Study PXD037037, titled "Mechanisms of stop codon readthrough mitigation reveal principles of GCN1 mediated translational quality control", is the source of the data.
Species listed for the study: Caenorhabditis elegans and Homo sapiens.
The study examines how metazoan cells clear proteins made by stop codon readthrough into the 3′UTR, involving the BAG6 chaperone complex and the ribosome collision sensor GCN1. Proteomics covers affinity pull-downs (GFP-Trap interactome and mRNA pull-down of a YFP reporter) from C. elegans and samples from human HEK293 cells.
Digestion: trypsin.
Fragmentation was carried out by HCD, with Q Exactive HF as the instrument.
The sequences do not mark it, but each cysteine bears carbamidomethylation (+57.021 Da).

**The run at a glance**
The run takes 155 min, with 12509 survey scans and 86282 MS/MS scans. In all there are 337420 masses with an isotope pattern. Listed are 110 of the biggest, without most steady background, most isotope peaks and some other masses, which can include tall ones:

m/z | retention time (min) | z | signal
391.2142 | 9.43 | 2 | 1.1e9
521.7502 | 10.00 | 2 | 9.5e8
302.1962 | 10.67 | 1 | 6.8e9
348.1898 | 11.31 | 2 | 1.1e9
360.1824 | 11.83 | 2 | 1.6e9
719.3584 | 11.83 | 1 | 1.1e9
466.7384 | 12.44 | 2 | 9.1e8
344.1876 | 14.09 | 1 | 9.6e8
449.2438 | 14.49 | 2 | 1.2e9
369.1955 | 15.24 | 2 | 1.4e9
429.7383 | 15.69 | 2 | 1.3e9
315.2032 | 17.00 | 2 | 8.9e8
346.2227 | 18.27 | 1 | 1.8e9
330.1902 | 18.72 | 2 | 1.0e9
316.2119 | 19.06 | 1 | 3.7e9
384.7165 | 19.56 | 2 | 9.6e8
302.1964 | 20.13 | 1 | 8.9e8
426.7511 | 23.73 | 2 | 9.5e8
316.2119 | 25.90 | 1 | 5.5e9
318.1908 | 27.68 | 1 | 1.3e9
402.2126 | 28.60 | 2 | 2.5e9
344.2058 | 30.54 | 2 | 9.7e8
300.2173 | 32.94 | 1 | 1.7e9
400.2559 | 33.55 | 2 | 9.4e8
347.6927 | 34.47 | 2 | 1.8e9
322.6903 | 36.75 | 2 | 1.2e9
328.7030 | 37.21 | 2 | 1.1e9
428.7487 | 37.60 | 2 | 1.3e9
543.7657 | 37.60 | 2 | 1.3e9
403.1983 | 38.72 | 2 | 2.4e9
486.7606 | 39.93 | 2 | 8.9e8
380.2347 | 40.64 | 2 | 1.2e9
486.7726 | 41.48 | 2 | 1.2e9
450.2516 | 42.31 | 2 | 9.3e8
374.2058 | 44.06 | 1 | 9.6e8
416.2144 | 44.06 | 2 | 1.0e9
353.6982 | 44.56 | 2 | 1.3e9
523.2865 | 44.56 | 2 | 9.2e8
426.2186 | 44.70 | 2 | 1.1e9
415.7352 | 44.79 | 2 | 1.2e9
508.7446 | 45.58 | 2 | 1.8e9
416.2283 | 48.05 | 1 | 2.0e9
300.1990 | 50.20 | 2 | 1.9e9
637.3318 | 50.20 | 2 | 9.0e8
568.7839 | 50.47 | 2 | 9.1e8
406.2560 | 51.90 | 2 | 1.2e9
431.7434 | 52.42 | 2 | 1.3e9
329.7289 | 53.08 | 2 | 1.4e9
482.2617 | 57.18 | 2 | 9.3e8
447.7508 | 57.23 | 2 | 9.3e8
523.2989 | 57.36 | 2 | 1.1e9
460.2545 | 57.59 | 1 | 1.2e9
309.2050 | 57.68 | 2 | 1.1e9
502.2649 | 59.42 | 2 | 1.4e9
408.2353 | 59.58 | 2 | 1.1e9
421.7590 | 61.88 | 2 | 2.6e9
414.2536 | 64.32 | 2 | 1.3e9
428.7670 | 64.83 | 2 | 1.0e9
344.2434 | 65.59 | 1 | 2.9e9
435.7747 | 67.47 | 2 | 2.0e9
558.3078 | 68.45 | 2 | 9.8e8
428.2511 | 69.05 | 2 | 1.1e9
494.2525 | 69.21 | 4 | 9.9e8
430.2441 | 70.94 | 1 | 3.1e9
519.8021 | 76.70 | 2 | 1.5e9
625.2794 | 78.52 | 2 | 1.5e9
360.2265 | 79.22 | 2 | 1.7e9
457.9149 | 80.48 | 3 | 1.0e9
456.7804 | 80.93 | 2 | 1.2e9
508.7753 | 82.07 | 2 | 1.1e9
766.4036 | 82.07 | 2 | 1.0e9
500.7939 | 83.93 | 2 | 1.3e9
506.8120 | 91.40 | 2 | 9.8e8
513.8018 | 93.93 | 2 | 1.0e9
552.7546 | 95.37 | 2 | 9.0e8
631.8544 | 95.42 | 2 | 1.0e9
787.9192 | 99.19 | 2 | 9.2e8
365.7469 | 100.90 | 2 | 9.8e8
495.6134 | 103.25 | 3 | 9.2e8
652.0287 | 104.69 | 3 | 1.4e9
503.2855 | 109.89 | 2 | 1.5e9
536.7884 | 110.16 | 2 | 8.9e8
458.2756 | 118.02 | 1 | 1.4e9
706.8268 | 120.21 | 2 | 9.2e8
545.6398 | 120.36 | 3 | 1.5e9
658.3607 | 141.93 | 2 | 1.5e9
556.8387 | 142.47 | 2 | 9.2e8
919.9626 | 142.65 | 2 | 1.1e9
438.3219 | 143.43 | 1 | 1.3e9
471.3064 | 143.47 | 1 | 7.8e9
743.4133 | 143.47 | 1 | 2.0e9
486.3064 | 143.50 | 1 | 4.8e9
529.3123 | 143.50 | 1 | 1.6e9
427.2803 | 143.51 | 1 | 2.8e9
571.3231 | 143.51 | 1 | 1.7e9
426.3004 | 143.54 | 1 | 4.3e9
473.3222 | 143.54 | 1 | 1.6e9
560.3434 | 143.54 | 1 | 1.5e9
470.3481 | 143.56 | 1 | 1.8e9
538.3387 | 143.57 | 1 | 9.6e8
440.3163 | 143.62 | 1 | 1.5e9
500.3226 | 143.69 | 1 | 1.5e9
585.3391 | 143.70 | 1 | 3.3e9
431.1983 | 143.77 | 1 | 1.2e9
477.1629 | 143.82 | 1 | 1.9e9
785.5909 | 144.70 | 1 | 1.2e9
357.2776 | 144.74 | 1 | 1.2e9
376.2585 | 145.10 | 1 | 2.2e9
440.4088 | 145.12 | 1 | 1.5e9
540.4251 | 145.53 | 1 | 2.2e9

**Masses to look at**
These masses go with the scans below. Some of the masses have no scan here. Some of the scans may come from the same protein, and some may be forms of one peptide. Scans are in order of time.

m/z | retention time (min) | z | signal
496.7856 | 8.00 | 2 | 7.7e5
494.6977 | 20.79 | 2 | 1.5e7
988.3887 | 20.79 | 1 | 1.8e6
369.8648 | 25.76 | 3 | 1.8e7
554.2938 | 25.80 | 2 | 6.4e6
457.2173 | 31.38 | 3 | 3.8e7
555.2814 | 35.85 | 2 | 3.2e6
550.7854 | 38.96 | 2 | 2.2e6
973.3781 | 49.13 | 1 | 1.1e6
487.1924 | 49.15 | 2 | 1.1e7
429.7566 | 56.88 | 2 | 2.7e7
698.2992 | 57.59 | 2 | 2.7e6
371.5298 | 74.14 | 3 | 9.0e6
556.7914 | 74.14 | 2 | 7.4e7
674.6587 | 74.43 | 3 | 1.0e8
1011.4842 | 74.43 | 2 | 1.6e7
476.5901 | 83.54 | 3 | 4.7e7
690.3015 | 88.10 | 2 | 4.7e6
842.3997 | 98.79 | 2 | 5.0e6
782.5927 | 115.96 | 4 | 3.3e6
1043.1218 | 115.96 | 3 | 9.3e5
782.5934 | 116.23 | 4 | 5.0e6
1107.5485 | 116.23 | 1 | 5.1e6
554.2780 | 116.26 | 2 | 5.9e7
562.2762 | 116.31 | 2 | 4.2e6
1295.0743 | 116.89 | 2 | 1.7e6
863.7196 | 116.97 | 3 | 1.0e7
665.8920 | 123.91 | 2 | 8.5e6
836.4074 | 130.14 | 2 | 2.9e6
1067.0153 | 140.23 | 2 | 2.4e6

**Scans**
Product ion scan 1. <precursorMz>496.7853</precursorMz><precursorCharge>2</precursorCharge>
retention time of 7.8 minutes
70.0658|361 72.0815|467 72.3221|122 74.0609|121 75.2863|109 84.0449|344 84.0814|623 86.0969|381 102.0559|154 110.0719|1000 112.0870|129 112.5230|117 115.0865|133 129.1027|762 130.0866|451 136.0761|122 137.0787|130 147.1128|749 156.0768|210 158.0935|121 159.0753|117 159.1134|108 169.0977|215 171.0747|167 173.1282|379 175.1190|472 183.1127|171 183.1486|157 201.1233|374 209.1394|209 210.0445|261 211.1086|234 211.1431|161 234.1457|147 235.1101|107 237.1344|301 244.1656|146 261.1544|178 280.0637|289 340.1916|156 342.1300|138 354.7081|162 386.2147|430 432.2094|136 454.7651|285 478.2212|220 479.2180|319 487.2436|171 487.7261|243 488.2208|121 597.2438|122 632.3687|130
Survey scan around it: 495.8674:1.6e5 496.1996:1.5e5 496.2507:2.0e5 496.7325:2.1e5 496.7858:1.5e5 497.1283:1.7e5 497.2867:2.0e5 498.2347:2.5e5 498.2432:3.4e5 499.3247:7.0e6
Marked peaks: -
Leading candidate: not identified

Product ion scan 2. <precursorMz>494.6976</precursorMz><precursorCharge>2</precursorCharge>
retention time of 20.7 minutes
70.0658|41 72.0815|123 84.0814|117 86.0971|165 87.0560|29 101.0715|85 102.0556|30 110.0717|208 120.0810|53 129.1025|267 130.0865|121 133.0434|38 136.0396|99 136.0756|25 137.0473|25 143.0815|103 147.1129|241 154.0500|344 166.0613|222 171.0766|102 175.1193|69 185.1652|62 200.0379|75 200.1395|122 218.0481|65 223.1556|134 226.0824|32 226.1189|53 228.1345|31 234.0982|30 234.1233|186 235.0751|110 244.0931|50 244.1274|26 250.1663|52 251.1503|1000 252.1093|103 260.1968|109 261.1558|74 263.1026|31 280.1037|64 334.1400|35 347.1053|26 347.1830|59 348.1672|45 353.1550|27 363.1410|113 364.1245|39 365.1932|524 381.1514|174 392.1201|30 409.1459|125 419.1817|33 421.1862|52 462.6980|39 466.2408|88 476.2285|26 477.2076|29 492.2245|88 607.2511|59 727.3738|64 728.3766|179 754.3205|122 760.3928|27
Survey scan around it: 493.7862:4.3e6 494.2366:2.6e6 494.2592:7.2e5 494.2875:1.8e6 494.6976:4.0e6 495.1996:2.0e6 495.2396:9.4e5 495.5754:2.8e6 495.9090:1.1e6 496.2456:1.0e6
Marked peaks: y1 +K 147.1129; y2 +N 261.1558; y3 +C 421.1862; y4 +A 492.2245; y5 +D 607.2511; y6 +F 754.3205; b2 +SM(ox) 235.0751; y1-H2O 129.1025; y1-NH3 130.0865; y2-NH3 244.1274; b2-CH4SO 171.0766; precursor-CH4SO++ 462.6980; K-NH3 immonium 84.0814; N immonium 87.0560; F immonium 120.0810; C(cam) immonium 133.0434
Leading candidate: SM(ox)FDACNK - 0.90
Protein: ATP synthase F(0) complex subunit B1, mitochondrial (asb-1, Q20053)

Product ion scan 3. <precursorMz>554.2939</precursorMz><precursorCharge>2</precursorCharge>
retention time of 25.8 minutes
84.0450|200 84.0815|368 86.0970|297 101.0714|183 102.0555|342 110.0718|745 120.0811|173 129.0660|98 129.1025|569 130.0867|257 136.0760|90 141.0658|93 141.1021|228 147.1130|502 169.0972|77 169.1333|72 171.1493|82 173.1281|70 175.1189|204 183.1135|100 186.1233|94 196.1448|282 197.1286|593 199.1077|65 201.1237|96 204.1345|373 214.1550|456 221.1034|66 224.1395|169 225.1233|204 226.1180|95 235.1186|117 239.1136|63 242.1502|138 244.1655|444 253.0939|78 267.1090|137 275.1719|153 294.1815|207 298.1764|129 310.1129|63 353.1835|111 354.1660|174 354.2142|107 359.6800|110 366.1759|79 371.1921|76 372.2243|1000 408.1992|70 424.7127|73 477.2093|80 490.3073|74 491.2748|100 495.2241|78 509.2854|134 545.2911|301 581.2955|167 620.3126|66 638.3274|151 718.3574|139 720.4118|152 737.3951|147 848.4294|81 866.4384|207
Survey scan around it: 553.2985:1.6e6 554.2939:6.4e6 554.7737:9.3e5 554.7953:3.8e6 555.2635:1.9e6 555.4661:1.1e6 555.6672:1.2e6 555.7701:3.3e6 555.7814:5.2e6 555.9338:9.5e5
Marked peaks: y1 +K 147.1130; y2 +G 204.1345; y3 +A 275.1719; y4 +P 372.2243; y5 +H 509.2854; y6 +E 638.3274; y7 +V 737.3951; y8 +E 866.4384; b2 +QL 242.1502; b3 +E 371.1921; y1-H2O 129.1025; y1-NH3 130.0867; y2-H2O 186.1233; y4-H2O 354.2142; y6-H2O 620.3126; y8-H2O 848.4294; y8-H2O++ 424.7127; b2-H2O 224.1395; b2-NH3 225.1233; b3-H2O 353.1835; b3-NH3 354.1660; b5-H2O 581.2955; b6-H2O 718.3574; b6-H2O++ 359.6800; a1 101.0714; a2 214.1550; precursor-H2O++ 545.2911; int. AG 129.0660; int. PA-CO 141.1021; int. PA 169.0972; int. PAG 226.1180; int. HP 235.1186; int. EH-CO 239.1136; int. EH 267.1090; int. VEH 366.1759; int. EVEH 495.2241; E-H2O immonium 84.0450; K-NH3 immonium 84.0815; L/I immonium 86.0970; E immonium 102.0555; H immonium 110.0718
Leading candidate: QLEVEHPAGK - 0.99
Protein: T-complex protein 1 subunit alpha (cct-1, P41988)

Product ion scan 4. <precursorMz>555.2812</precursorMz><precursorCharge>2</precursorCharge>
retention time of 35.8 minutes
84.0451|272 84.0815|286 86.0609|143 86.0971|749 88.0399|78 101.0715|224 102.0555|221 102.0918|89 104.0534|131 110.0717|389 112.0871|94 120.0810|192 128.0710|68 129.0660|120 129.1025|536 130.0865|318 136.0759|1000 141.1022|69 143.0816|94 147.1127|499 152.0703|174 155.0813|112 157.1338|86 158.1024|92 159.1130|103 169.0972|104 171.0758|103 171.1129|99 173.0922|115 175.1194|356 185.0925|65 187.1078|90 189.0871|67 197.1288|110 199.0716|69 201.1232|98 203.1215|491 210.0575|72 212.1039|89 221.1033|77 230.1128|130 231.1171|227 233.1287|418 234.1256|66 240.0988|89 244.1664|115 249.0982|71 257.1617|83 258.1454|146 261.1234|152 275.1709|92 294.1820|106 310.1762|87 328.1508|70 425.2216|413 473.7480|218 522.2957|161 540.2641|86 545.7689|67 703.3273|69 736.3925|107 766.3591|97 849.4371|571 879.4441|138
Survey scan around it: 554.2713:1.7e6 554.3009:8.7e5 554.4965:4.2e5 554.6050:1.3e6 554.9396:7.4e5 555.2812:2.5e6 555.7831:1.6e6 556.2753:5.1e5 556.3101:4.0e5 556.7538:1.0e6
Marked peaks: y1 +K 147.1127; y2 +Q 275.1709; y7 766.3591; y8 +L 879.4441; b2 +MV 231.1171; y1-H2O 129.1025; y1-NH3 130.0865; y2-H2O 257.1617; y2-NH3 258.1454; a2 203.1215; E-H2O immonium 84.0451; K-NH3 immonium 84.0815; L/I immonium 86.0971; Q immonium 101.0715; E immonium 102.0555; M immonium 104.0534
Leading candidate: MVLSTSSEQK - 0.70; else another sequence or form - 0.30
Protein: Autophagy-related protein 2 (atg-2, Q21480), if the peptide is right

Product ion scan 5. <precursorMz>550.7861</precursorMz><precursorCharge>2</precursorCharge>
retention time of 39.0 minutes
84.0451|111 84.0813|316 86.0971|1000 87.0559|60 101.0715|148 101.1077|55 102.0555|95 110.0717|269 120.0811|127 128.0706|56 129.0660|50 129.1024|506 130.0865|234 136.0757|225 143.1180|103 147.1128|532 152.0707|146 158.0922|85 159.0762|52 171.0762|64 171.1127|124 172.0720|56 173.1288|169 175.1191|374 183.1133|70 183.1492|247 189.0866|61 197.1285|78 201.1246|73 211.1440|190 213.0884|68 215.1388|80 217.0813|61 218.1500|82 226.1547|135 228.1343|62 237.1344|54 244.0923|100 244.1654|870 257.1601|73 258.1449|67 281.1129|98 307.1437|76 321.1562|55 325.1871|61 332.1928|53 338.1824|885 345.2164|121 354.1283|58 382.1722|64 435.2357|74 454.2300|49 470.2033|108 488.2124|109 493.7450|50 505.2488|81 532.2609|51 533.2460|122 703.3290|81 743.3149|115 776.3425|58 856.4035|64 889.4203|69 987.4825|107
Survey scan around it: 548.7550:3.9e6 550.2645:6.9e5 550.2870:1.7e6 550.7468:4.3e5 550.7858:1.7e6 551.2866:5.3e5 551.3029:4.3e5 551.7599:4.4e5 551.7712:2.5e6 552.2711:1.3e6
Marked peaks: y1 +K 147.1128; y3 +PT 345.2164; y6 +DQD 703.3290; y10 987.4825; b2 +IG 171.1127; b3 +G 228.1343; y1-H2O 129.1024; y1-NH3 130.0865; y8-NH3 856.4035; a2 143.1180; int. GGG 172.0720; Q-NH3 immonium 84.0451; K-NH3 immonium 84.0813; L/I immonium 86.0971; Q immonium 101.0715; K immonium 101.1077
Leading candidate: IGGGIDQDPTK - 0.95
Protein: Tax1-binding protein 3 homolog (txbp-3, Q09506)

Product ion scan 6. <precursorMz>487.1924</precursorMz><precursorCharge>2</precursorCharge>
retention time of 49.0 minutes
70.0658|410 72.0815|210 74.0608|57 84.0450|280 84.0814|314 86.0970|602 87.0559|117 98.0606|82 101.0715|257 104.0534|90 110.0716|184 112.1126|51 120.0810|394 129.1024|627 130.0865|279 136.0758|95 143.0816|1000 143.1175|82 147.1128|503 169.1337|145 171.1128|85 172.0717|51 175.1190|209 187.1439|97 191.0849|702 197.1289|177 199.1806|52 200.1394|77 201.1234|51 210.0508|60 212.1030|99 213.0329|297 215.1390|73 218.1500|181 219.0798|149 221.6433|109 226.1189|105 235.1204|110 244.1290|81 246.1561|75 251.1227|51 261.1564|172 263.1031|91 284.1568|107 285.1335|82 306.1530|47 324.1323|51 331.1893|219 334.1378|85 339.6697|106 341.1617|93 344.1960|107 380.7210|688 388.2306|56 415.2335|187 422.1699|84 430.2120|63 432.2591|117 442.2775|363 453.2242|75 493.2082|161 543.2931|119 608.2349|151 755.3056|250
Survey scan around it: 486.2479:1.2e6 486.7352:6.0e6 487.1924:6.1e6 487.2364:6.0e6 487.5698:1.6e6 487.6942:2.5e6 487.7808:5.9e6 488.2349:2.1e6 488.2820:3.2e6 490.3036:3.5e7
Marked peaks: y1 +K 147.1128; y3 +CN(deam) 422.1699; y4 +A 493.2082; y5 +D 608.2349; y6 +F 755.3056; b2 +SM 219.0798; y1-H2O 129.1024; y1-NH3 130.0865; y2-H2O 244.1290; a2 191.0849; int. FDA 334.1378; K-NH3 immonium 84.0814; M immonium 104.0534; F immonium 120.0810
Leading candidate: SMFDACN(deam)K - 0.98
Protein: ATP synthase F(0) complex subunit B1, mitochondrial (asb-1, Q20053)

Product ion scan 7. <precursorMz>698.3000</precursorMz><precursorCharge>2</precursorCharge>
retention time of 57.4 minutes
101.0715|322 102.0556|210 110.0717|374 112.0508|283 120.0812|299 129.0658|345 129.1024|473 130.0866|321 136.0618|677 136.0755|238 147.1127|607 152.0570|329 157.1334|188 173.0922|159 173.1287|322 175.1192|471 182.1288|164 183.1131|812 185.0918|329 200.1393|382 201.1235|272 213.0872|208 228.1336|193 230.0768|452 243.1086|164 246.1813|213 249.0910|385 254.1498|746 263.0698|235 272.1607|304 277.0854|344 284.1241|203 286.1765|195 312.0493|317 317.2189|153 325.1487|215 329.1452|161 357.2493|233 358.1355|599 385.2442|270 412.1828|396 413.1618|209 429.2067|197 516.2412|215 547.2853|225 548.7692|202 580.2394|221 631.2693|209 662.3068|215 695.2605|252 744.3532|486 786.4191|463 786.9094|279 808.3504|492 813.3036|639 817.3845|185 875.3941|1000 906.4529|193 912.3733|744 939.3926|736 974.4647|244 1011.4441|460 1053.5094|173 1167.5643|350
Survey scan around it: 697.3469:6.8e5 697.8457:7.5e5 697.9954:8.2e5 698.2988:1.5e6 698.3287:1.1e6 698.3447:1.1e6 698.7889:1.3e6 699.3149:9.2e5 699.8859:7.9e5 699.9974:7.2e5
Marked peaks: y1 +R 175.1192; y4 +EM(ox)E 580.2394; y5 +D 695.2605; y6 +L 808.3504; y7 +M 939.3926; b2 +GA 129.0658; b3 +N 243.1086; b4 +D 358.1355; y4-CH4SO 516.2412; y5-CH4SO 631.2693; y6-CH4SO 744.3532; y7-CH4SO 875.3941; y8-CH4SO 974.4647; a2 101.0715; E immonium 102.0556
Leading candidate: GANDVMLDEM(ox)ER - 0.99
Protein: T-complex protein 1 subunit alpha (cct-1, P41988)

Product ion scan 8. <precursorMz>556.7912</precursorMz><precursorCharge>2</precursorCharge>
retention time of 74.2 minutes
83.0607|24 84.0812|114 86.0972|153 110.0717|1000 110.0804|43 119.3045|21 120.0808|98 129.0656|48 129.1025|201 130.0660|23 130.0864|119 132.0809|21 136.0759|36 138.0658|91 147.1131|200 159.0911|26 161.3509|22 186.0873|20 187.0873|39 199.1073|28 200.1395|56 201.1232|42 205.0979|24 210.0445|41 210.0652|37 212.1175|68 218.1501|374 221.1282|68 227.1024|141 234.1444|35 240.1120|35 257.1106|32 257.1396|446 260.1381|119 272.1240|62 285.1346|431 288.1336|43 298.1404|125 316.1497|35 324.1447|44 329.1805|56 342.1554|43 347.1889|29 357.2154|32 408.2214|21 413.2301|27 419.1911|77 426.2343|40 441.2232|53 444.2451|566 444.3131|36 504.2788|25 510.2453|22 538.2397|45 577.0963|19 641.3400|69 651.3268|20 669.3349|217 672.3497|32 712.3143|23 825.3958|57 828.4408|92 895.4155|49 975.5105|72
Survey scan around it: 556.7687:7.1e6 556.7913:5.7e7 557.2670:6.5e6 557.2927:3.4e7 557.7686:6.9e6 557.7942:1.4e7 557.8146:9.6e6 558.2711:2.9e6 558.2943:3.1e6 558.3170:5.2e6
Marked peaks: y1 +K 147.1131; y2 +A 218.1501; y3 +E 347.1889; y4 +P 444.2451; y6 +DI 672.3497; y8 +GV 828.4408; y9 +F 975.5105; b2 +HF 285.1346; b3 +G 342.1554; b4 +V 441.2232; b6 +DI 669.3349; b8 +PE 895.4155; y1-H2O 129.1025; y1-NH3 130.0864; y2-H2O 200.1395; y2-NH3 201.1232; y3-H2O 329.1805; y4-H2O 426.2343; b3-H2O 324.1447; b5-H2O 538.2397; b6-H2O 651.3268; a2 257.1396; a4 413.2301; a6 641.3400; int. PE-CO 199.1073; int. FG 205.0979; int. PE 227.1024; int. GVD 272.1240; int. PEA 298.1404; int. FGVD 419.1911; K-NH3 immonium 84.0812; L/I immonium 86.0972; H immonium 110.0717; F immonium 120.0808
Leading candidate: HFGVDIPEAK - 0.99
Protein: Thioredoxin domain-containing protein (txdc-12.1, Q9NA78)

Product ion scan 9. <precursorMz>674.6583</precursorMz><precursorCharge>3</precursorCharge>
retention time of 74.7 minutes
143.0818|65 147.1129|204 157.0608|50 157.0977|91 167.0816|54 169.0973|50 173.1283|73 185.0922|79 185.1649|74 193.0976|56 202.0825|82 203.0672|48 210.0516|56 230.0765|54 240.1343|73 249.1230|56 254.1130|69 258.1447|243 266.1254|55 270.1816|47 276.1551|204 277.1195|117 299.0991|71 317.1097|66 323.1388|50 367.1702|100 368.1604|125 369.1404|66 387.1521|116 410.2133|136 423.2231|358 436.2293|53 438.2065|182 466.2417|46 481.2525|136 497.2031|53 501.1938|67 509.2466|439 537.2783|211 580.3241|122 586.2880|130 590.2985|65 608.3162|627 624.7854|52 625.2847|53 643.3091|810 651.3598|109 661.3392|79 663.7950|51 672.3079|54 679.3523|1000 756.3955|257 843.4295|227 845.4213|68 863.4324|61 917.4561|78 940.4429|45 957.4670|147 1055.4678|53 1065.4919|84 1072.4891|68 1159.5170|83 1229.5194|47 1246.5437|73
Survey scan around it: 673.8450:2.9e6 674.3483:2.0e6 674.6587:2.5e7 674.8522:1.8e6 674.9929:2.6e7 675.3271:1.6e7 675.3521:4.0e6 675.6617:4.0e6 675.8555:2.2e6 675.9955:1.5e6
Marked peaks: y1 +K 147.1129; y2 +E 276.1551; y3 +F 423.2231; y4 +Y 586.2880; y5 +G 643.3091; y6 +I 756.3955; y7 +S 843.4295; y8 +N 957.4670; y9 +D 1072.4891; y10 +S 1159.5170; y11 +S 1246.5437; y12++ +P 672.3079; y18++ 940.4429; b2 +AA 143.0818; b5 +TGH 438.2065; b6 +A 509.2466; b7 +V 608.3162; b8 +A 679.3523; b10 +PS 863.4324; b12 +SD 1065.4919; y2-H2O 258.1447; y9-NH3 1055.4678; y11-NH3 1229.5194; y12-NH3++ 663.7950; b7-H2O 590.2985; b8-H2O 661.3392; b10-H2O 845.4213; b14-H2O++ 624.7854; b14-NH3++ 625.2847; a5 410.2133; a6 481.2525; a7 580.3241; a8 651.3598; int. PS-CO 157.0977; int. PS-H2O 167.0816; int. AP 169.0973; int. PS 185.0922; int. NS 202.0825; int. SD 203.0672; int. DN 230.0765; int. FE-CO 249.1230; int. GHA 266.1254; int. FE 277.1195; int. SDN-H2O 299.0991; int. SDN 317.1097; int. ATGH 367.1702; int. GYF 368.1604; int. PSSD 387.1521; int. GYFE 497.2031; int. PSSDN 501.1938
Leading candidate: AATGHAVAPSSDNSIGYFEK - 0.99
Protein: ATP synthase F(0) complex subunit B1, mitochondrial (asb-1, Q20053)

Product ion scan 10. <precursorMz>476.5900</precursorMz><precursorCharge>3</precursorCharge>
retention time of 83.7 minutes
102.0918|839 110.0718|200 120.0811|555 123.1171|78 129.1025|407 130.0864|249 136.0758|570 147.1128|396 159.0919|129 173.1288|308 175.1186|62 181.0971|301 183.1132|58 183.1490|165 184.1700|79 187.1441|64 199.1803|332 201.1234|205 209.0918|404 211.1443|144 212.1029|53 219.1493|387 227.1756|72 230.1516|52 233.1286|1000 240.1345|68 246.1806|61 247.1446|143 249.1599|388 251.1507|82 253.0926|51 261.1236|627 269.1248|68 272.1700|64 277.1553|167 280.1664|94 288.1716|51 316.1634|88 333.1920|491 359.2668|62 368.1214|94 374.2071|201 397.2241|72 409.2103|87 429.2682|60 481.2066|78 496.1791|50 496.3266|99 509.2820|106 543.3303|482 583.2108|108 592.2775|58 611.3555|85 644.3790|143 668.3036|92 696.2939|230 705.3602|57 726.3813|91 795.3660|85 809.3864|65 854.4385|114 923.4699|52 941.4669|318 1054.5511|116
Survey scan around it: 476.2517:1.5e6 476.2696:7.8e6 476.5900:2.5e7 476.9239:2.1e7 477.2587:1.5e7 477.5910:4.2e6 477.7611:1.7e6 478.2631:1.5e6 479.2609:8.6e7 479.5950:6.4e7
Marked peaks: -
Leading candidate: unassigned

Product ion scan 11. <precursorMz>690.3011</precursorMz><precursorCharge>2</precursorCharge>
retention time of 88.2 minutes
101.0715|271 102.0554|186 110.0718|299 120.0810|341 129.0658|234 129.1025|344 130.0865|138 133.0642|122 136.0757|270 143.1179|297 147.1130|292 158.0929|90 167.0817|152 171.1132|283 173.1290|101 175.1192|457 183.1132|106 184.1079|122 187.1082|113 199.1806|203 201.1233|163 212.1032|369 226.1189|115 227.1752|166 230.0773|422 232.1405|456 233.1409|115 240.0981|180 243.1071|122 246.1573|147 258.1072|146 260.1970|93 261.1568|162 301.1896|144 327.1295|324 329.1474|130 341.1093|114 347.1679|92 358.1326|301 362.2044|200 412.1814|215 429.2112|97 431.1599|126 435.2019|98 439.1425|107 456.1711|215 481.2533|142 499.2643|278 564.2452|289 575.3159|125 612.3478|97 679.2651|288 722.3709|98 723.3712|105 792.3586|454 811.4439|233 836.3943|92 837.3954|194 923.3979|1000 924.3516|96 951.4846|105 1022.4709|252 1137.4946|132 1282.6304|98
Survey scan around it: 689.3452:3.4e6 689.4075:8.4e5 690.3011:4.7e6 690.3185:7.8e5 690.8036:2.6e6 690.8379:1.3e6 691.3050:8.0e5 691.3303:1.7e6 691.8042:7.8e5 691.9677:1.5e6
Relative to scan 7, the neutral mass is about 16.00 Da lighter. Shared peaks include scan 7's b2, b3, b4 and y1. Moved by the same mass: scan 7's y4 to 564.2452, y5 to 679.2651, y6 to 792.3586, y7 to 923.3979.
Marked peaks: y1 +R 175.1192; y3 +ME 435.2019; y4 +E 564.2452; y5 +D 679.2651; y6 +L 792.3586; y7 +M 923.3979; y8 +V 1022.4709; y9 +D 1137.4946; b2 +GA 129.0658; b3 +N 243.1071; b4 +D 358.1326; y1-NH3 158.0929; b4-NH3 341.1093; a2 101.0715; int. NDV 329.1474; E immonium 102.0554
Leading candidate: GANDVMLDEMER - 0.99
Protein: T-complex protein 1 subunit alpha (cct-1, P41988)

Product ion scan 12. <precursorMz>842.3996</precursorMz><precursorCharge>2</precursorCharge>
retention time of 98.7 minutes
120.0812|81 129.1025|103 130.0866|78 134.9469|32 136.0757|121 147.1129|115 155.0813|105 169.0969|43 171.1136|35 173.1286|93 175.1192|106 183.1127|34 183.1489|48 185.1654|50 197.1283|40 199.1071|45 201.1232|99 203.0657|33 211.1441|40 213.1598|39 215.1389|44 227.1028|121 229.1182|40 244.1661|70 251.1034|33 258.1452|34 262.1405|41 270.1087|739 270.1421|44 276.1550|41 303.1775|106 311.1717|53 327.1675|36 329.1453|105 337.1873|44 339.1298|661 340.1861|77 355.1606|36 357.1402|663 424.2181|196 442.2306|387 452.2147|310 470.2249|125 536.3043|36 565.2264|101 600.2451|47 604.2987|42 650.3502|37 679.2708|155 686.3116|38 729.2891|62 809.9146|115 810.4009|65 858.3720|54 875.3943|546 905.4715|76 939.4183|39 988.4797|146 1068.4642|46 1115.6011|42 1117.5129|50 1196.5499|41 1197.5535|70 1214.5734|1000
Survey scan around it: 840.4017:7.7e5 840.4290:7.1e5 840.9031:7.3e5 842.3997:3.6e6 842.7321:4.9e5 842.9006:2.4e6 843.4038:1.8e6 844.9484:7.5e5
Marked peaks: y1 +K 147.1129; y2 +E 276.1550; y4 +CE 565.2264; y5 +N 679.2708; y7 +PV 875.3943; y8 +L 988.4797; y9 +E 1117.5129; y10 +P 1214.5734; b2 +PG 155.0813; b3 +D 270.1087; b4 +S 357.1402; b5 +I 470.2249; y1-H2O 129.1025; y1-NH3 130.0866; y2-H2O 258.1452; y7-NH3 858.3720; y10-NH3 1197.5535; b4-H2O 339.1298; b5-H2O 452.2147; a4 329.1453; a5 442.2306; int. SI-CO 173.1286; int. SI-H2O 183.1127; int. IP-CO 183.1489; int. PV 197.1283; int. PE-CO 199.1071; int. SI 201.1232; int. DS 203.0657; int. IP 211.1441; int. PE 227.1028; int. PVN 311.1717; int. IPE 340.1861; int. PELPV 536.3043; int. PVNCE 600.2451; int. PELPVN 650.3502; int. PVNCEE 729.2891
Leading candidate: PGDSIPELPVNCEEK - 0.99
Protein: Succinate dehydrogenase [ubiquinone] flavoprotein subunit, mitochondrial (sdha-2, O44954)

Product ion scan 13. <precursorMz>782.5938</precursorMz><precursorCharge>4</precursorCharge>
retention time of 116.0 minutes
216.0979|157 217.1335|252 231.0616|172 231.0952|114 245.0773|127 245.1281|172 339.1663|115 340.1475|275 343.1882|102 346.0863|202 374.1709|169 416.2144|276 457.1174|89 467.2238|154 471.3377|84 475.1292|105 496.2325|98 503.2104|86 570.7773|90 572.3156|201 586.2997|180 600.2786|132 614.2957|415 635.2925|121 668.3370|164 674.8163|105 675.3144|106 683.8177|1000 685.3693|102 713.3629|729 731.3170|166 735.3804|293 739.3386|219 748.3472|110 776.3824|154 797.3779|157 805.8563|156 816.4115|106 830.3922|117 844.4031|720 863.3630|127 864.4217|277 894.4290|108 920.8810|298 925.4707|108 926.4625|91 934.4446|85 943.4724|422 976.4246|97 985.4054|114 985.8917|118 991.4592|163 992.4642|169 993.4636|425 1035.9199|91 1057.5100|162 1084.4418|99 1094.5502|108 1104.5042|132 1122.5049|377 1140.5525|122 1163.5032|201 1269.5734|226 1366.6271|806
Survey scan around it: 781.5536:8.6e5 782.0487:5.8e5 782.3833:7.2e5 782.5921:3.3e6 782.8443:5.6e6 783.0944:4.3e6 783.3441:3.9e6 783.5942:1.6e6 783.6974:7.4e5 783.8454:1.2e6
Marked peaks: y4 416.2144; y5 +R 572.3156; y6 +Y 735.3804; y7 +E 864.4217; y8 +E 993.4636; y9 +E 1122.5049; y10 +F 1269.5734; y10++ 635.2925; y11 +P 1366.6271; y11++ 683.8177; y12++ +E 748.3472; y13++ +D 805.8563; y14++ +D 863.3630; y15++ +D 920.8810; y16++ +E 985.4054; y17++ +T 1035.9199; y24+++ 976.4246; b4 467.2238; b5 +F 614.2957; b6 +V 713.3629; b7 +M 844.4031; b8 +V 943.4724; b9 +N 1057.5100; y9-H2O 1104.5042; y11-H2O++ 674.8163; y12-H2O++ 739.3386; y18-NH3++ 1084.4418; b8-H2O 925.4707; b10-H2O 1140.5525; b10-H2O++ 570.7773; a5 586.2997; a6 685.3693; a7 816.4115; int. NT 216.0979; int. PF-CO 217.1335; int. DD 231.0616; int. ED 245.0773; int. PF 245.1281; int. DDD 346.0863; int. EPF 374.1709; int. EDDD 475.1292; int. EPFE 503.2104; y11-H2O++ M+1 675.3144
Leading candidate: LSEHFVMVNTEDDDEPFEEEYRPDGK - 0.99
Protein: Thioredoxin domain-containing protein (txdc-12.1, Q9NA78)

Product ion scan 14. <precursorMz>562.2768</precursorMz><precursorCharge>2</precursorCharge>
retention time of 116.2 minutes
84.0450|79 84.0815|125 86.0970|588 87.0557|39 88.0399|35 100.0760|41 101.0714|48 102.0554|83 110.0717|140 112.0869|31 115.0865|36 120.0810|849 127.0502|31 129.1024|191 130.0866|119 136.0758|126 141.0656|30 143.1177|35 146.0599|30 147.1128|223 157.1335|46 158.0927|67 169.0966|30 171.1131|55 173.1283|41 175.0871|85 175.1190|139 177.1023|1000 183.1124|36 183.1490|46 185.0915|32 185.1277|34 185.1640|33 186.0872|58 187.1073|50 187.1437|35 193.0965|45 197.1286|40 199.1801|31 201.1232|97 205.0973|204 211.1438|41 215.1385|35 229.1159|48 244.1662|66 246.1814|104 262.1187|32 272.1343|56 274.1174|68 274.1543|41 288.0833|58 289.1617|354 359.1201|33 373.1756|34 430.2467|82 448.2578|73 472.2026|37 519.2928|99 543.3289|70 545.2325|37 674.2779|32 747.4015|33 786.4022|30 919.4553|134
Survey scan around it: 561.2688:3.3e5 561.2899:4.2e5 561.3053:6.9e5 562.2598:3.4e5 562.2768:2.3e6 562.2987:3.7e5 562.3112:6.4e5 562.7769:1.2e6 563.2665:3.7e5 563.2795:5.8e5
Marked peaks: y1 +K 147.1128; y2 +V 246.1814; y3 +W(ox) 448.2578; y4 +A 519.2928; y6 +DI 747.4015; y8 +GD 919.4553; b2 +GF 205.0973; b3 +G 262.1187; y1-H2O 129.1024; y1-NH3 130.0866; y3-H2O 430.2467; a2 177.1023; int. IA-CO 157.1335; int. IA 185.1277; int. AW(ox) 274.1174; int. GDD 288.0833; K-NH3 immonium 84.0815; L/I immonium 86.0970; D immonium 88.0399; F immonium 120.0810
Leading candidate: GFGDDIAW(ox)VK - 0.90
Protein: Thioredoxin domain-containing protein (txdc-12.1, Q9NA78)

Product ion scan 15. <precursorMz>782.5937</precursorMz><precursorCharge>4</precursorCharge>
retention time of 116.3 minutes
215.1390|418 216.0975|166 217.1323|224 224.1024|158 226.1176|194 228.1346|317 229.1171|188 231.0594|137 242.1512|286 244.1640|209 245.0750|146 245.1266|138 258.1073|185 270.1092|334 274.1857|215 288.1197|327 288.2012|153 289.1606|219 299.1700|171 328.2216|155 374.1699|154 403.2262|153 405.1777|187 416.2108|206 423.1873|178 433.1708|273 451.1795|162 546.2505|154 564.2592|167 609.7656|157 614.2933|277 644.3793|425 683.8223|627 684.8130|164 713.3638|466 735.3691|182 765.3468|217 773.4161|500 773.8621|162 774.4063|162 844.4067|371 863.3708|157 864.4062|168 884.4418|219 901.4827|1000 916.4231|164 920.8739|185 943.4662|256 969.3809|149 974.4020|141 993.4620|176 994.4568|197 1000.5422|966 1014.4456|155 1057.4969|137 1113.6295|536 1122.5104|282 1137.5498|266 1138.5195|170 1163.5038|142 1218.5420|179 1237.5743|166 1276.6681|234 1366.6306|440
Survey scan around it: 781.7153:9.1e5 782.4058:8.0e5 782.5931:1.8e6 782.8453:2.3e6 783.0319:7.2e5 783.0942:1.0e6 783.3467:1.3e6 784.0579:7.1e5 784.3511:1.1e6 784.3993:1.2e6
The same precursor as scan 13 and at about the same time. The peaks in common include scan 13's y6, y7, y8, y9, y11, y11++, y14++ and y15++.
Marked peaks: y4 416.2108; y6 +YR 735.3691; y7 +E 864.4062; y8 +E 993.4620; y9 +E 1122.5104; y11 +PF 1366.6306; y11++ 683.8223; y14++ +DDE 863.3708; y15++ +D 920.8739; b5 614.2933; b6 +V 713.3638; b7 +M 844.4067; b8 +V 943.4662; b9 +N 1057.4969; int. PDG 270.1092; int. EPF 374.1699; y8 M+1 994.4568
Leading candidate: LSEHFVMVNTEDDDEPFEEEYRPDGK - 0.99
Protein: Thioredoxin domain-containing protein (txdc-12.1, Q9NA78)

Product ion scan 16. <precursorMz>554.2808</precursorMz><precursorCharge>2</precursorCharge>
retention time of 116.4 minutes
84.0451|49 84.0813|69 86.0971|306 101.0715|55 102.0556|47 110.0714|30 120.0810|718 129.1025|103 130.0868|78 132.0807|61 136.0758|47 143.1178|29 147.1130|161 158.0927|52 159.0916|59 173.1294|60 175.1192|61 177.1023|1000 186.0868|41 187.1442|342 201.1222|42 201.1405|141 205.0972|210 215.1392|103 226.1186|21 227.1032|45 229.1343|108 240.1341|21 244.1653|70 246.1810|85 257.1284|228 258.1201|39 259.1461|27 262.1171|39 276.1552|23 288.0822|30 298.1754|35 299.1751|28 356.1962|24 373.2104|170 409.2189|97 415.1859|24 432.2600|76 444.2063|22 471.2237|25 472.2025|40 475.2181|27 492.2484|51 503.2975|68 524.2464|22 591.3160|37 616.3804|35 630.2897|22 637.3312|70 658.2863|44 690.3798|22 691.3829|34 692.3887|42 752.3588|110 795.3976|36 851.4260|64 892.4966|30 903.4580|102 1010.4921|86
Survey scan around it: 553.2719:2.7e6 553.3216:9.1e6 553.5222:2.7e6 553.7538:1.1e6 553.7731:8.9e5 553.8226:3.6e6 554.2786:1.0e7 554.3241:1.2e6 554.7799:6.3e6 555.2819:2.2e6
Against scan 14, this peptide measures about 15.99 Da lighter. Recurring here: that scan's b2, b3, y1 and y2. Moved by the same mass: scan 14's y3 to 432.2600, y4 to 503.2975, y8 to 903.4580.
Marked peaks: y1 +K 147.1130; y2 +V 246.1810; y3 +W 432.2600; y4 +A 503.2975; y5 +I 616.3804; y8 +GDD 903.4580; b2 +GF 205.0972; b3 +G 262.1171; y1-H2O 129.1025; y1-NH3 130.0868; b7-H2O 658.2863; a2 177.1023; int. GDD 288.0822; K-NH3 immonium 84.0813; L/I immonium 86.0971; F immonium 120.0810; W immonium 159.0916
Leading candidate: GFGDDIAWVK - 0.99
Protein: Thioredoxin domain-containing protein (txdc-12.1, Q9NA78)

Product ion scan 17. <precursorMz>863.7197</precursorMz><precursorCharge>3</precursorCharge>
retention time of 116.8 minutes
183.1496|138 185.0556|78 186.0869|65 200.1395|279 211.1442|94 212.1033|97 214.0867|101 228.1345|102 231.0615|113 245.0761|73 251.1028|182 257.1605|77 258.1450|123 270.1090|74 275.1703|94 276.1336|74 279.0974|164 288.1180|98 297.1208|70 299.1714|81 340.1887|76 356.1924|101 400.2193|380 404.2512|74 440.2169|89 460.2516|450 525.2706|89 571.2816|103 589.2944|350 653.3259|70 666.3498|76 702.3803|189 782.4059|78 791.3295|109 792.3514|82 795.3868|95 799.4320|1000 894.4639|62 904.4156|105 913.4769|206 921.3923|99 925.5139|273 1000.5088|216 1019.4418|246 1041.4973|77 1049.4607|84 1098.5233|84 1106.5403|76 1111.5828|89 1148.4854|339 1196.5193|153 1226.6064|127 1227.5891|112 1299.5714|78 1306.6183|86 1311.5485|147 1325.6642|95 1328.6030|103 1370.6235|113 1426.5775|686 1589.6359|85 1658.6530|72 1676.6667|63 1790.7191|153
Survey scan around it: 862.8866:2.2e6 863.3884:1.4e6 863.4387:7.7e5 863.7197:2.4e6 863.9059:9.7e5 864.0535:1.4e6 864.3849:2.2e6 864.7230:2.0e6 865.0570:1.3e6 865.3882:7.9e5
Marked peaks: y2 +QK 275.1703; y4 +GQ 460.2516; y5 +E 589.2944; y6 +L 702.3803; y7 +P 799.4320; y7++ 400.2193; y8 +N 913.4769; y9 +S 1000.5088; b2 +DD 231.0615; b6 791.3295; b7 +I 904.4156; b8 +D 1019.4418; b9 +E 1148.4854; b10 +Y 1311.5485; b11 +D 1426.5775; b12 +Y 1589.6359; b13 +S 1676.6667; b14 +N 1790.7191; y2-H2O 257.1605; y2-NH3 258.1450; y5-H2O 571.2816; y7-NH3 782.4059; b13-H2O 1658.6530; int. PL-CO 183.1496; int. GQ 186.0869; int. PL 211.1442; int. NP 212.1033; int. DE 245.0761; int. YS 251.1028; int. FQ 276.1336; int. YD 279.0974; int. PLE 340.1887; int. PLEGQ 525.2706; int. PLEGQQ 653.3259
Leading candidate: DDFQERIDEYDYSNPLEGQQK - 0.99
Protein: Succinate dehydrogenase [ubiquinone] flavoprotein subunit, mitochondrial (sdha-2, O44954)

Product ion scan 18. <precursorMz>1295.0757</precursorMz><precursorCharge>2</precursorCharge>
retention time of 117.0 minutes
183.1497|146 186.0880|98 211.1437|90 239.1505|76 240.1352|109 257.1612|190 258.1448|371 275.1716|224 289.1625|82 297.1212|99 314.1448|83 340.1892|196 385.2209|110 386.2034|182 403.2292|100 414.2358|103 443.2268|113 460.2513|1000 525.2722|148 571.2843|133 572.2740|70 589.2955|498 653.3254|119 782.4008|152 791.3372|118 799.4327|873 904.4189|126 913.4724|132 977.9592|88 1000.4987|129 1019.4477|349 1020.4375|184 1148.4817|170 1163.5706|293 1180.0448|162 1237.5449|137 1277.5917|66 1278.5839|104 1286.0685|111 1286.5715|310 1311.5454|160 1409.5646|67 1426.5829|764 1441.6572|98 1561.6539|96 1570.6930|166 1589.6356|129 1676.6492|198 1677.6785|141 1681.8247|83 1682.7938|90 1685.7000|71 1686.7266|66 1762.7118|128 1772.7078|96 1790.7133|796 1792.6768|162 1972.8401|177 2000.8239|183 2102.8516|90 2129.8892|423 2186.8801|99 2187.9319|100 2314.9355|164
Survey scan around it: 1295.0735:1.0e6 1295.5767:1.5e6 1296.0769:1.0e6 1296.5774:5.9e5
Same neutral mass as scan 17, at another charge and at about the same time. The peaks in common include that scan's b13, b14, y2, y4, y5, y7, y8 and y9.
Marked peaks: y2 +QK 275.1716; y3 +Q 403.2292; y4 +G 460.2513; y5 +E 589.2955; y7 +PL 799.4327; y8 +N 913.4724; y9 +S 1000.4987; y10 +Y 1163.5706; y11 +D 1278.5839; y12 +Y 1441.6572; y13 +E 1570.6930; y14 +D 1685.7000; y16++ +RI 977.9592; y19++ +FQE 1180.0448; y20++ +D 1237.5449; b6 791.3372; b7 +I 904.4189; b8 +D 1019.4477; b9 +E 1148.4817; b10 +Y 1311.5454; b11 +D 1426.5829; b12 +Y 1589.6356; b13 +S 1676.6492; b14 +N 1790.7133; b16 +PL 2000.8239; b17 +E 2129.8892; b18 +G 2186.8801; b19 +Q 2314.9355; y2-H2O 257.1612; y2-NH3 258.1448; y3-H2O 385.2209; y3-NH3 386.2034; y4-NH3 443.2268; y5-H2O 571.2843; y5-NH3 572.2740; y7-NH3 782.4008; b11-NH3 1409.5646; b14-H2O 1772.7078; a14 1762.7118; a16 1972.8401; precursor-H2O++ 1286.0685; precursor-NH3++ 1286.5715; int. PL-CO 183.1497; int. GQ 186.0880; int. PL 211.1437; int. GQQ 314.1448; int. PLEGQQ 653.3254
Leading candidate: DDFQERIDEYDYSNPLEGQQK - 0.99
Protein: Succinate dehydrogenase [ubiquinone] flavoprotein subunit, mitochondrial (sdha-2, O44954)

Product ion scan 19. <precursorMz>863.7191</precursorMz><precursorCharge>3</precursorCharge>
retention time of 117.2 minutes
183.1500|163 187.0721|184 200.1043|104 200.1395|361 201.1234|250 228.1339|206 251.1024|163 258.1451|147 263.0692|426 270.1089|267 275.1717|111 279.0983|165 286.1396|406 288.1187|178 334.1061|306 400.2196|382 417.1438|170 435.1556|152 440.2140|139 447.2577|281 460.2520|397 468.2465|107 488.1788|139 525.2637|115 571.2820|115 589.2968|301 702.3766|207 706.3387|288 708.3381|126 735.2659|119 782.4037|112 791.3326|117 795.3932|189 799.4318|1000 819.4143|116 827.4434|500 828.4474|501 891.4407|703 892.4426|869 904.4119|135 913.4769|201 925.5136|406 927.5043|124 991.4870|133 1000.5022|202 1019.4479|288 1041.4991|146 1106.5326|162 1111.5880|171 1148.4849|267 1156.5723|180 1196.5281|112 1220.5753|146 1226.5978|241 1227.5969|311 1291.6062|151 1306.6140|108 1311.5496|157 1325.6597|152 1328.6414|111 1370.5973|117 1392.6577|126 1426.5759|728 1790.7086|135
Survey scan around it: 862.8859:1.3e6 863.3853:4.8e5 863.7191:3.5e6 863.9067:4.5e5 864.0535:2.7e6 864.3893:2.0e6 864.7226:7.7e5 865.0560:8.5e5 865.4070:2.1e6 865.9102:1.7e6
The same neutral mass as scan 18, at another charge and at about the same time. The peaks in common include that scan's b11, b14, y2, y4, y5, y7, y8 and y9.
Marked peaks: y2 +QK 275.1717; y4 +GQ 460.2520; y5 +E 589.2968; y6 +L 702.3766; y7 +P 799.4318; y7++ 400.2196; y8 +N 913.4769; y9 +S 1000.5022; b6 791.3326; b7 +I 904.4119; b8 +D 1019.4479; b9 +E 1148.4849; b10 +Y 1311.5496; b11 +D 1426.5759; b14 +YSN 1790.7086; y2-NH3 258.1451; y5-H2O 571.2820; y7-NH3 782.4037; b4-H2O 488.1788; int. PLEGQ 525.2637
Leading candidate: DDFQERIDEYDYSNPLEGQQK - 0.99
Protein: Succinate dehydrogenase [ubiquinone] flavoprotein subunit, mitochondrial (sdha-2, O44954)
Probable second peptide in the scan: M(ox)DATANDVPPM(ox)FEVR (2+, m/z 862.89): b2 263.0692; b3 334.1061; b4 435.1556; b7 735.2659; y7 891.4407

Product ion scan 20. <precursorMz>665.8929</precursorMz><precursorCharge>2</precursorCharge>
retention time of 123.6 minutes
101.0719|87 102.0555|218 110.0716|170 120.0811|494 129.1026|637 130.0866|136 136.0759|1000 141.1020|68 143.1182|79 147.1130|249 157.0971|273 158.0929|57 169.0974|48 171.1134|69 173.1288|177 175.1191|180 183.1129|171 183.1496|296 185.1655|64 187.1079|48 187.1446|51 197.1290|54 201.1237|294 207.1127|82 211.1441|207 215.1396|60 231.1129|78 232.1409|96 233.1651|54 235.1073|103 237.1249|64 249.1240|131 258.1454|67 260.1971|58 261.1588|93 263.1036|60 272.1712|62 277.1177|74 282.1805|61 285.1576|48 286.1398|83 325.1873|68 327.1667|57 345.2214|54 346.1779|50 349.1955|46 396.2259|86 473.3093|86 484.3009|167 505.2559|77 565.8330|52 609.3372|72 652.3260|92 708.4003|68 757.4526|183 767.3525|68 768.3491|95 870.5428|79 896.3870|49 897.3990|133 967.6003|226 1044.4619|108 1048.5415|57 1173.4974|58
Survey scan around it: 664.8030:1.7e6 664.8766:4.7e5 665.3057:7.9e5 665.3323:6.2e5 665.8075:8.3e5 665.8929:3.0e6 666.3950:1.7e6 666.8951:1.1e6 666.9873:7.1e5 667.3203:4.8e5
Marked peaks: y1 +K 147.1130; y2 +L 260.1971; y4 +NV 473.3093; y7 +NAV 757.4526; y8 +I 870.5428; y9 +P 967.6003; y9++ 484.3009; y10++ +Y 565.8330; b2 +VT 201.1237; y1-H2O 129.1026; y1-NH3 130.0866; b2-H2O 183.1129; b3-H2O 346.1779; a2 173.1288; int. NAV 285.1576; int. PIN 325.1873; int. PINA 396.2259; int. PINAVN 609.3372; Y immonium 136.0759
Leading candidate: VTYPINAVNVLK - 0.99
Protein: T-complex protein 1 subunit alpha (cct-1, P41988)
Probable second peptide in the scan: GVEFEDFCLGR (2+, m/z 664.80): b2 157.0971; y1 175.1191; y2 232.1409; b3 286.1398; y4 505.2559; y5 652.3260; y6 767.3525

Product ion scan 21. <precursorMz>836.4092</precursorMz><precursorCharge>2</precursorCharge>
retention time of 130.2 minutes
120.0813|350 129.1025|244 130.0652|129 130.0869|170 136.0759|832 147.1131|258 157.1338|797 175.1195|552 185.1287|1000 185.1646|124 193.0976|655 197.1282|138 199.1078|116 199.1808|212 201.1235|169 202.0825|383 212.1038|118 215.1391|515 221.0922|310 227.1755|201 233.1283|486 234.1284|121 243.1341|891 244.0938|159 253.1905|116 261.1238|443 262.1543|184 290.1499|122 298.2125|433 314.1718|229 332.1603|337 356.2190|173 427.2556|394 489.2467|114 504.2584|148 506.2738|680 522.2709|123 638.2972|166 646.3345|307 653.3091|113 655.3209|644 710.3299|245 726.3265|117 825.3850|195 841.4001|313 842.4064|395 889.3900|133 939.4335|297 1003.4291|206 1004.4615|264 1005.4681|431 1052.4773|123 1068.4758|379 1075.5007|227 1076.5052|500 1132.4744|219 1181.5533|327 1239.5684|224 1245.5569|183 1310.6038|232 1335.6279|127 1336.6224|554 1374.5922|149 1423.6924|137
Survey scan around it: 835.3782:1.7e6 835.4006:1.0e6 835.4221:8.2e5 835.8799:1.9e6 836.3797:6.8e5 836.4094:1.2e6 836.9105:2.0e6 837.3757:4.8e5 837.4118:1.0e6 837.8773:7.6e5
Marked peaks: y1 +R 175.1195; y2 +S 262.1543; y4 +PF 506.2738; y6 +GM(diox) 726.3265; y7 +Y 889.3900; y8 +N 1003.4291; y9 +E 1132.4744; y10 +L 1245.5569; y11 +E 1374.5922; b2 +AI 185.1287; b3 +I 298.2125; b4 +E 427.2556; y4-NH3 489.2467; a2 157.1338; int. PFS 332.1603; int. IIE 356.2190; F immonium 120.0813; Y immonium 136.0759
Leading candidate: AIIELENYGM(diox)PFSR - 0.85; else another sequence or form - 0.15
Protein: Succinate dehydrogenase [ubiquinone] flavoprotein subunit, mitochondrial (sdha-2, O44954)

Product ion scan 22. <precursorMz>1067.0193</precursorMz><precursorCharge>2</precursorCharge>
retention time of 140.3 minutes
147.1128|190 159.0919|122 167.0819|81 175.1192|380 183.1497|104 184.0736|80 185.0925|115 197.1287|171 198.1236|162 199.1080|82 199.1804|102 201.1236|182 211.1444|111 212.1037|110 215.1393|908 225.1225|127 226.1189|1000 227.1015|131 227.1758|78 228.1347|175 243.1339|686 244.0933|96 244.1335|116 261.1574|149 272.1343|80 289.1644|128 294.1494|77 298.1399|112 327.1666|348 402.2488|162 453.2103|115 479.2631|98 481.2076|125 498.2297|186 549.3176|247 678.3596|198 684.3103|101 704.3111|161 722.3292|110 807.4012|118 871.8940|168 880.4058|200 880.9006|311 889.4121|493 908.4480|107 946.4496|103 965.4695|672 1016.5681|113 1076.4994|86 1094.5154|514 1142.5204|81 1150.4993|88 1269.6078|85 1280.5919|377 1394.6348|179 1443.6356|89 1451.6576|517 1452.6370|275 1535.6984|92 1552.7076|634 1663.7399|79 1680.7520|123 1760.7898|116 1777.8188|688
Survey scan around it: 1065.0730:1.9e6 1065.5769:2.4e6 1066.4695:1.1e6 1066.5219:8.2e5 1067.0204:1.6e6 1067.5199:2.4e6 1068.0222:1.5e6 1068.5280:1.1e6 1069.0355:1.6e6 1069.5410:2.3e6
Marked peaks: y1 +R 175.1192; y2 +N 289.1644; y3 +L 402.2488; y4 +F 549.3176; y5 +E 678.3596; y6 +E 807.4012; y7 +T 908.4480; y8 +G 965.4695; y9 +E 1094.5154; y10 +W 1280.5919; y11 +N 1394.6348; y12 +G 1451.6576; y13 +T 1552.7076; y14 +Q 1680.7520; y15 +P 1777.8188; y15++ 889.4121; b2 +EI 243.1339; y2-NH3 272.1343; y9-H2O 1076.4994; y14-NH3 1663.7399; y15-NH3 1760.7898; y15-H2O++ 880.4058; y15-NH3++ 880.9006; b2-H2O 225.1225; a2 215.1393; int. LP-CO 183.1497; int. PQ-CO 198.1236; int. IL-CO 199.1804; int. LP 211.1444; int. PQ 226.1189; int. IL 227.1758; int. LN 228.1347; int. PQT 327.1666; int. PQTGN 498.2297; int. PQTGNW 684.3103; W immonium 159.0919
Leading candidate: EILPQTGNWEGTEEFLNR - 0.99
Protein: Glutamate decarboxylase 1 (unc-25, G5EDB7)

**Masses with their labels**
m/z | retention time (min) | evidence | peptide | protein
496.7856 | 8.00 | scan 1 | unknown | -
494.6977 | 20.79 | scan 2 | SM(ox)FDACNK | asb-1
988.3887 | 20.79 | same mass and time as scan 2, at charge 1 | SM(ox)FDACNK | asb-1
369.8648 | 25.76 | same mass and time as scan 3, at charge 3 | QLEVEHPAGK | cct-1
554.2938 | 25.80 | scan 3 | QLEVEHPAGK | cct-1
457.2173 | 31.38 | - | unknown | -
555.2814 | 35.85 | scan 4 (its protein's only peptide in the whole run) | MVLSTSSEQK (uncertain) | atg-2, if the peptide is right (rests on one peptide)
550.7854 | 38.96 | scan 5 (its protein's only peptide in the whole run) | IGGGIDQDPTK | txbp-3 (rests on one peptide)
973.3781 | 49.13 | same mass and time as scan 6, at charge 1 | SMFDACN(deam)K | asb-1
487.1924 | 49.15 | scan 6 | SMFDACN(deam)K | asb-1
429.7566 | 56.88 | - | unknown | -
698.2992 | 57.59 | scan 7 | GANDVMLDEM(ox)ER | cct-1
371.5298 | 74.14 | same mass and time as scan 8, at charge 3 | HFGVDIPEAK | txdc-12.1
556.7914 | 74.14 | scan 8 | HFGVDIPEAK | txdc-12.1
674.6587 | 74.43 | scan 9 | AATGHAVAPSSDNSIGYFEK | asb-1
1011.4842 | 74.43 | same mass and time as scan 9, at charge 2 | AATGHAVAPSSDNSIGYFEK | asb-1
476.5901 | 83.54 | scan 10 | unknown | -
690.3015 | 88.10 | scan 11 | GANDVMLDEMER | cct-1
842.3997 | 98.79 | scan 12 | PGDSIPELPVNCEEK | sdha-2
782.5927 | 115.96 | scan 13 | LSEHFVMVNTEDDDEPFEEEYRPDGK | txdc-12.1
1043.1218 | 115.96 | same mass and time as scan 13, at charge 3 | LSEHFVMVNTEDDDEPFEEEYRPDGK | txdc-12.1
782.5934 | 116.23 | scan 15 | LSEHFVMVNTEDDDEPFEEEYRPDGK | txdc-12.1
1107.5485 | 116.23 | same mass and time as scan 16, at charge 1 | GFGDDIAWVK | txdc-12.1
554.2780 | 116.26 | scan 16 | GFGDDIAWVK | txdc-12.1
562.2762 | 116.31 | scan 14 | GFGDDIAW(ox)VK | txdc-12.1
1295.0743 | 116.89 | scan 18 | DDFQERIDEYDYSNPLEGQQK | sdha-2
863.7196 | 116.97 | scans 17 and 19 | DDFQERIDEYDYSNPLEGQQK | sdha-2
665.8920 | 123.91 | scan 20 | VTYPINAVNVLK | cct-1
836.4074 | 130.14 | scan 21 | AIIELENYGM(diox)PFSR | sdha-2
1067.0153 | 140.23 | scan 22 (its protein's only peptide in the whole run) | EILPQTGNWEGTEEFLNR | unc-25 (rests on one peptide)

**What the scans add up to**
- Scans 2, 6 and 9: 2 peptides of ATP synthase F(0) complex subunit B1, mitochondrial (asb-1, Q20053). These scans cover residues 22-41 and 60-67 of its 301 residues.
- Scans 3, 7, 11 and 20: 3 peptides of T-complex protein 1 subunit alpha (cct-1, P41988). These scans cover residues 68-77, 191-202 and 382-393 of its 549 residues.
- Scans 8, 13, 14, 15 and 16: 3 peptides of Thioredoxin domain-containing protein (txdc-12.1, Q9NA78). These scans cover residues 32-41, 87-112 and 160-169 of its 186 residues.
- Scans 12, 17, 18, 19 and 21: 3 peptides of Succinate dehydrogenase [ubiquinone] flavoprotein subunit, mitochondrial (sdha-2, O44954). These scans cover residues 123-136, 452-466 and 571-591 of its 640 residues.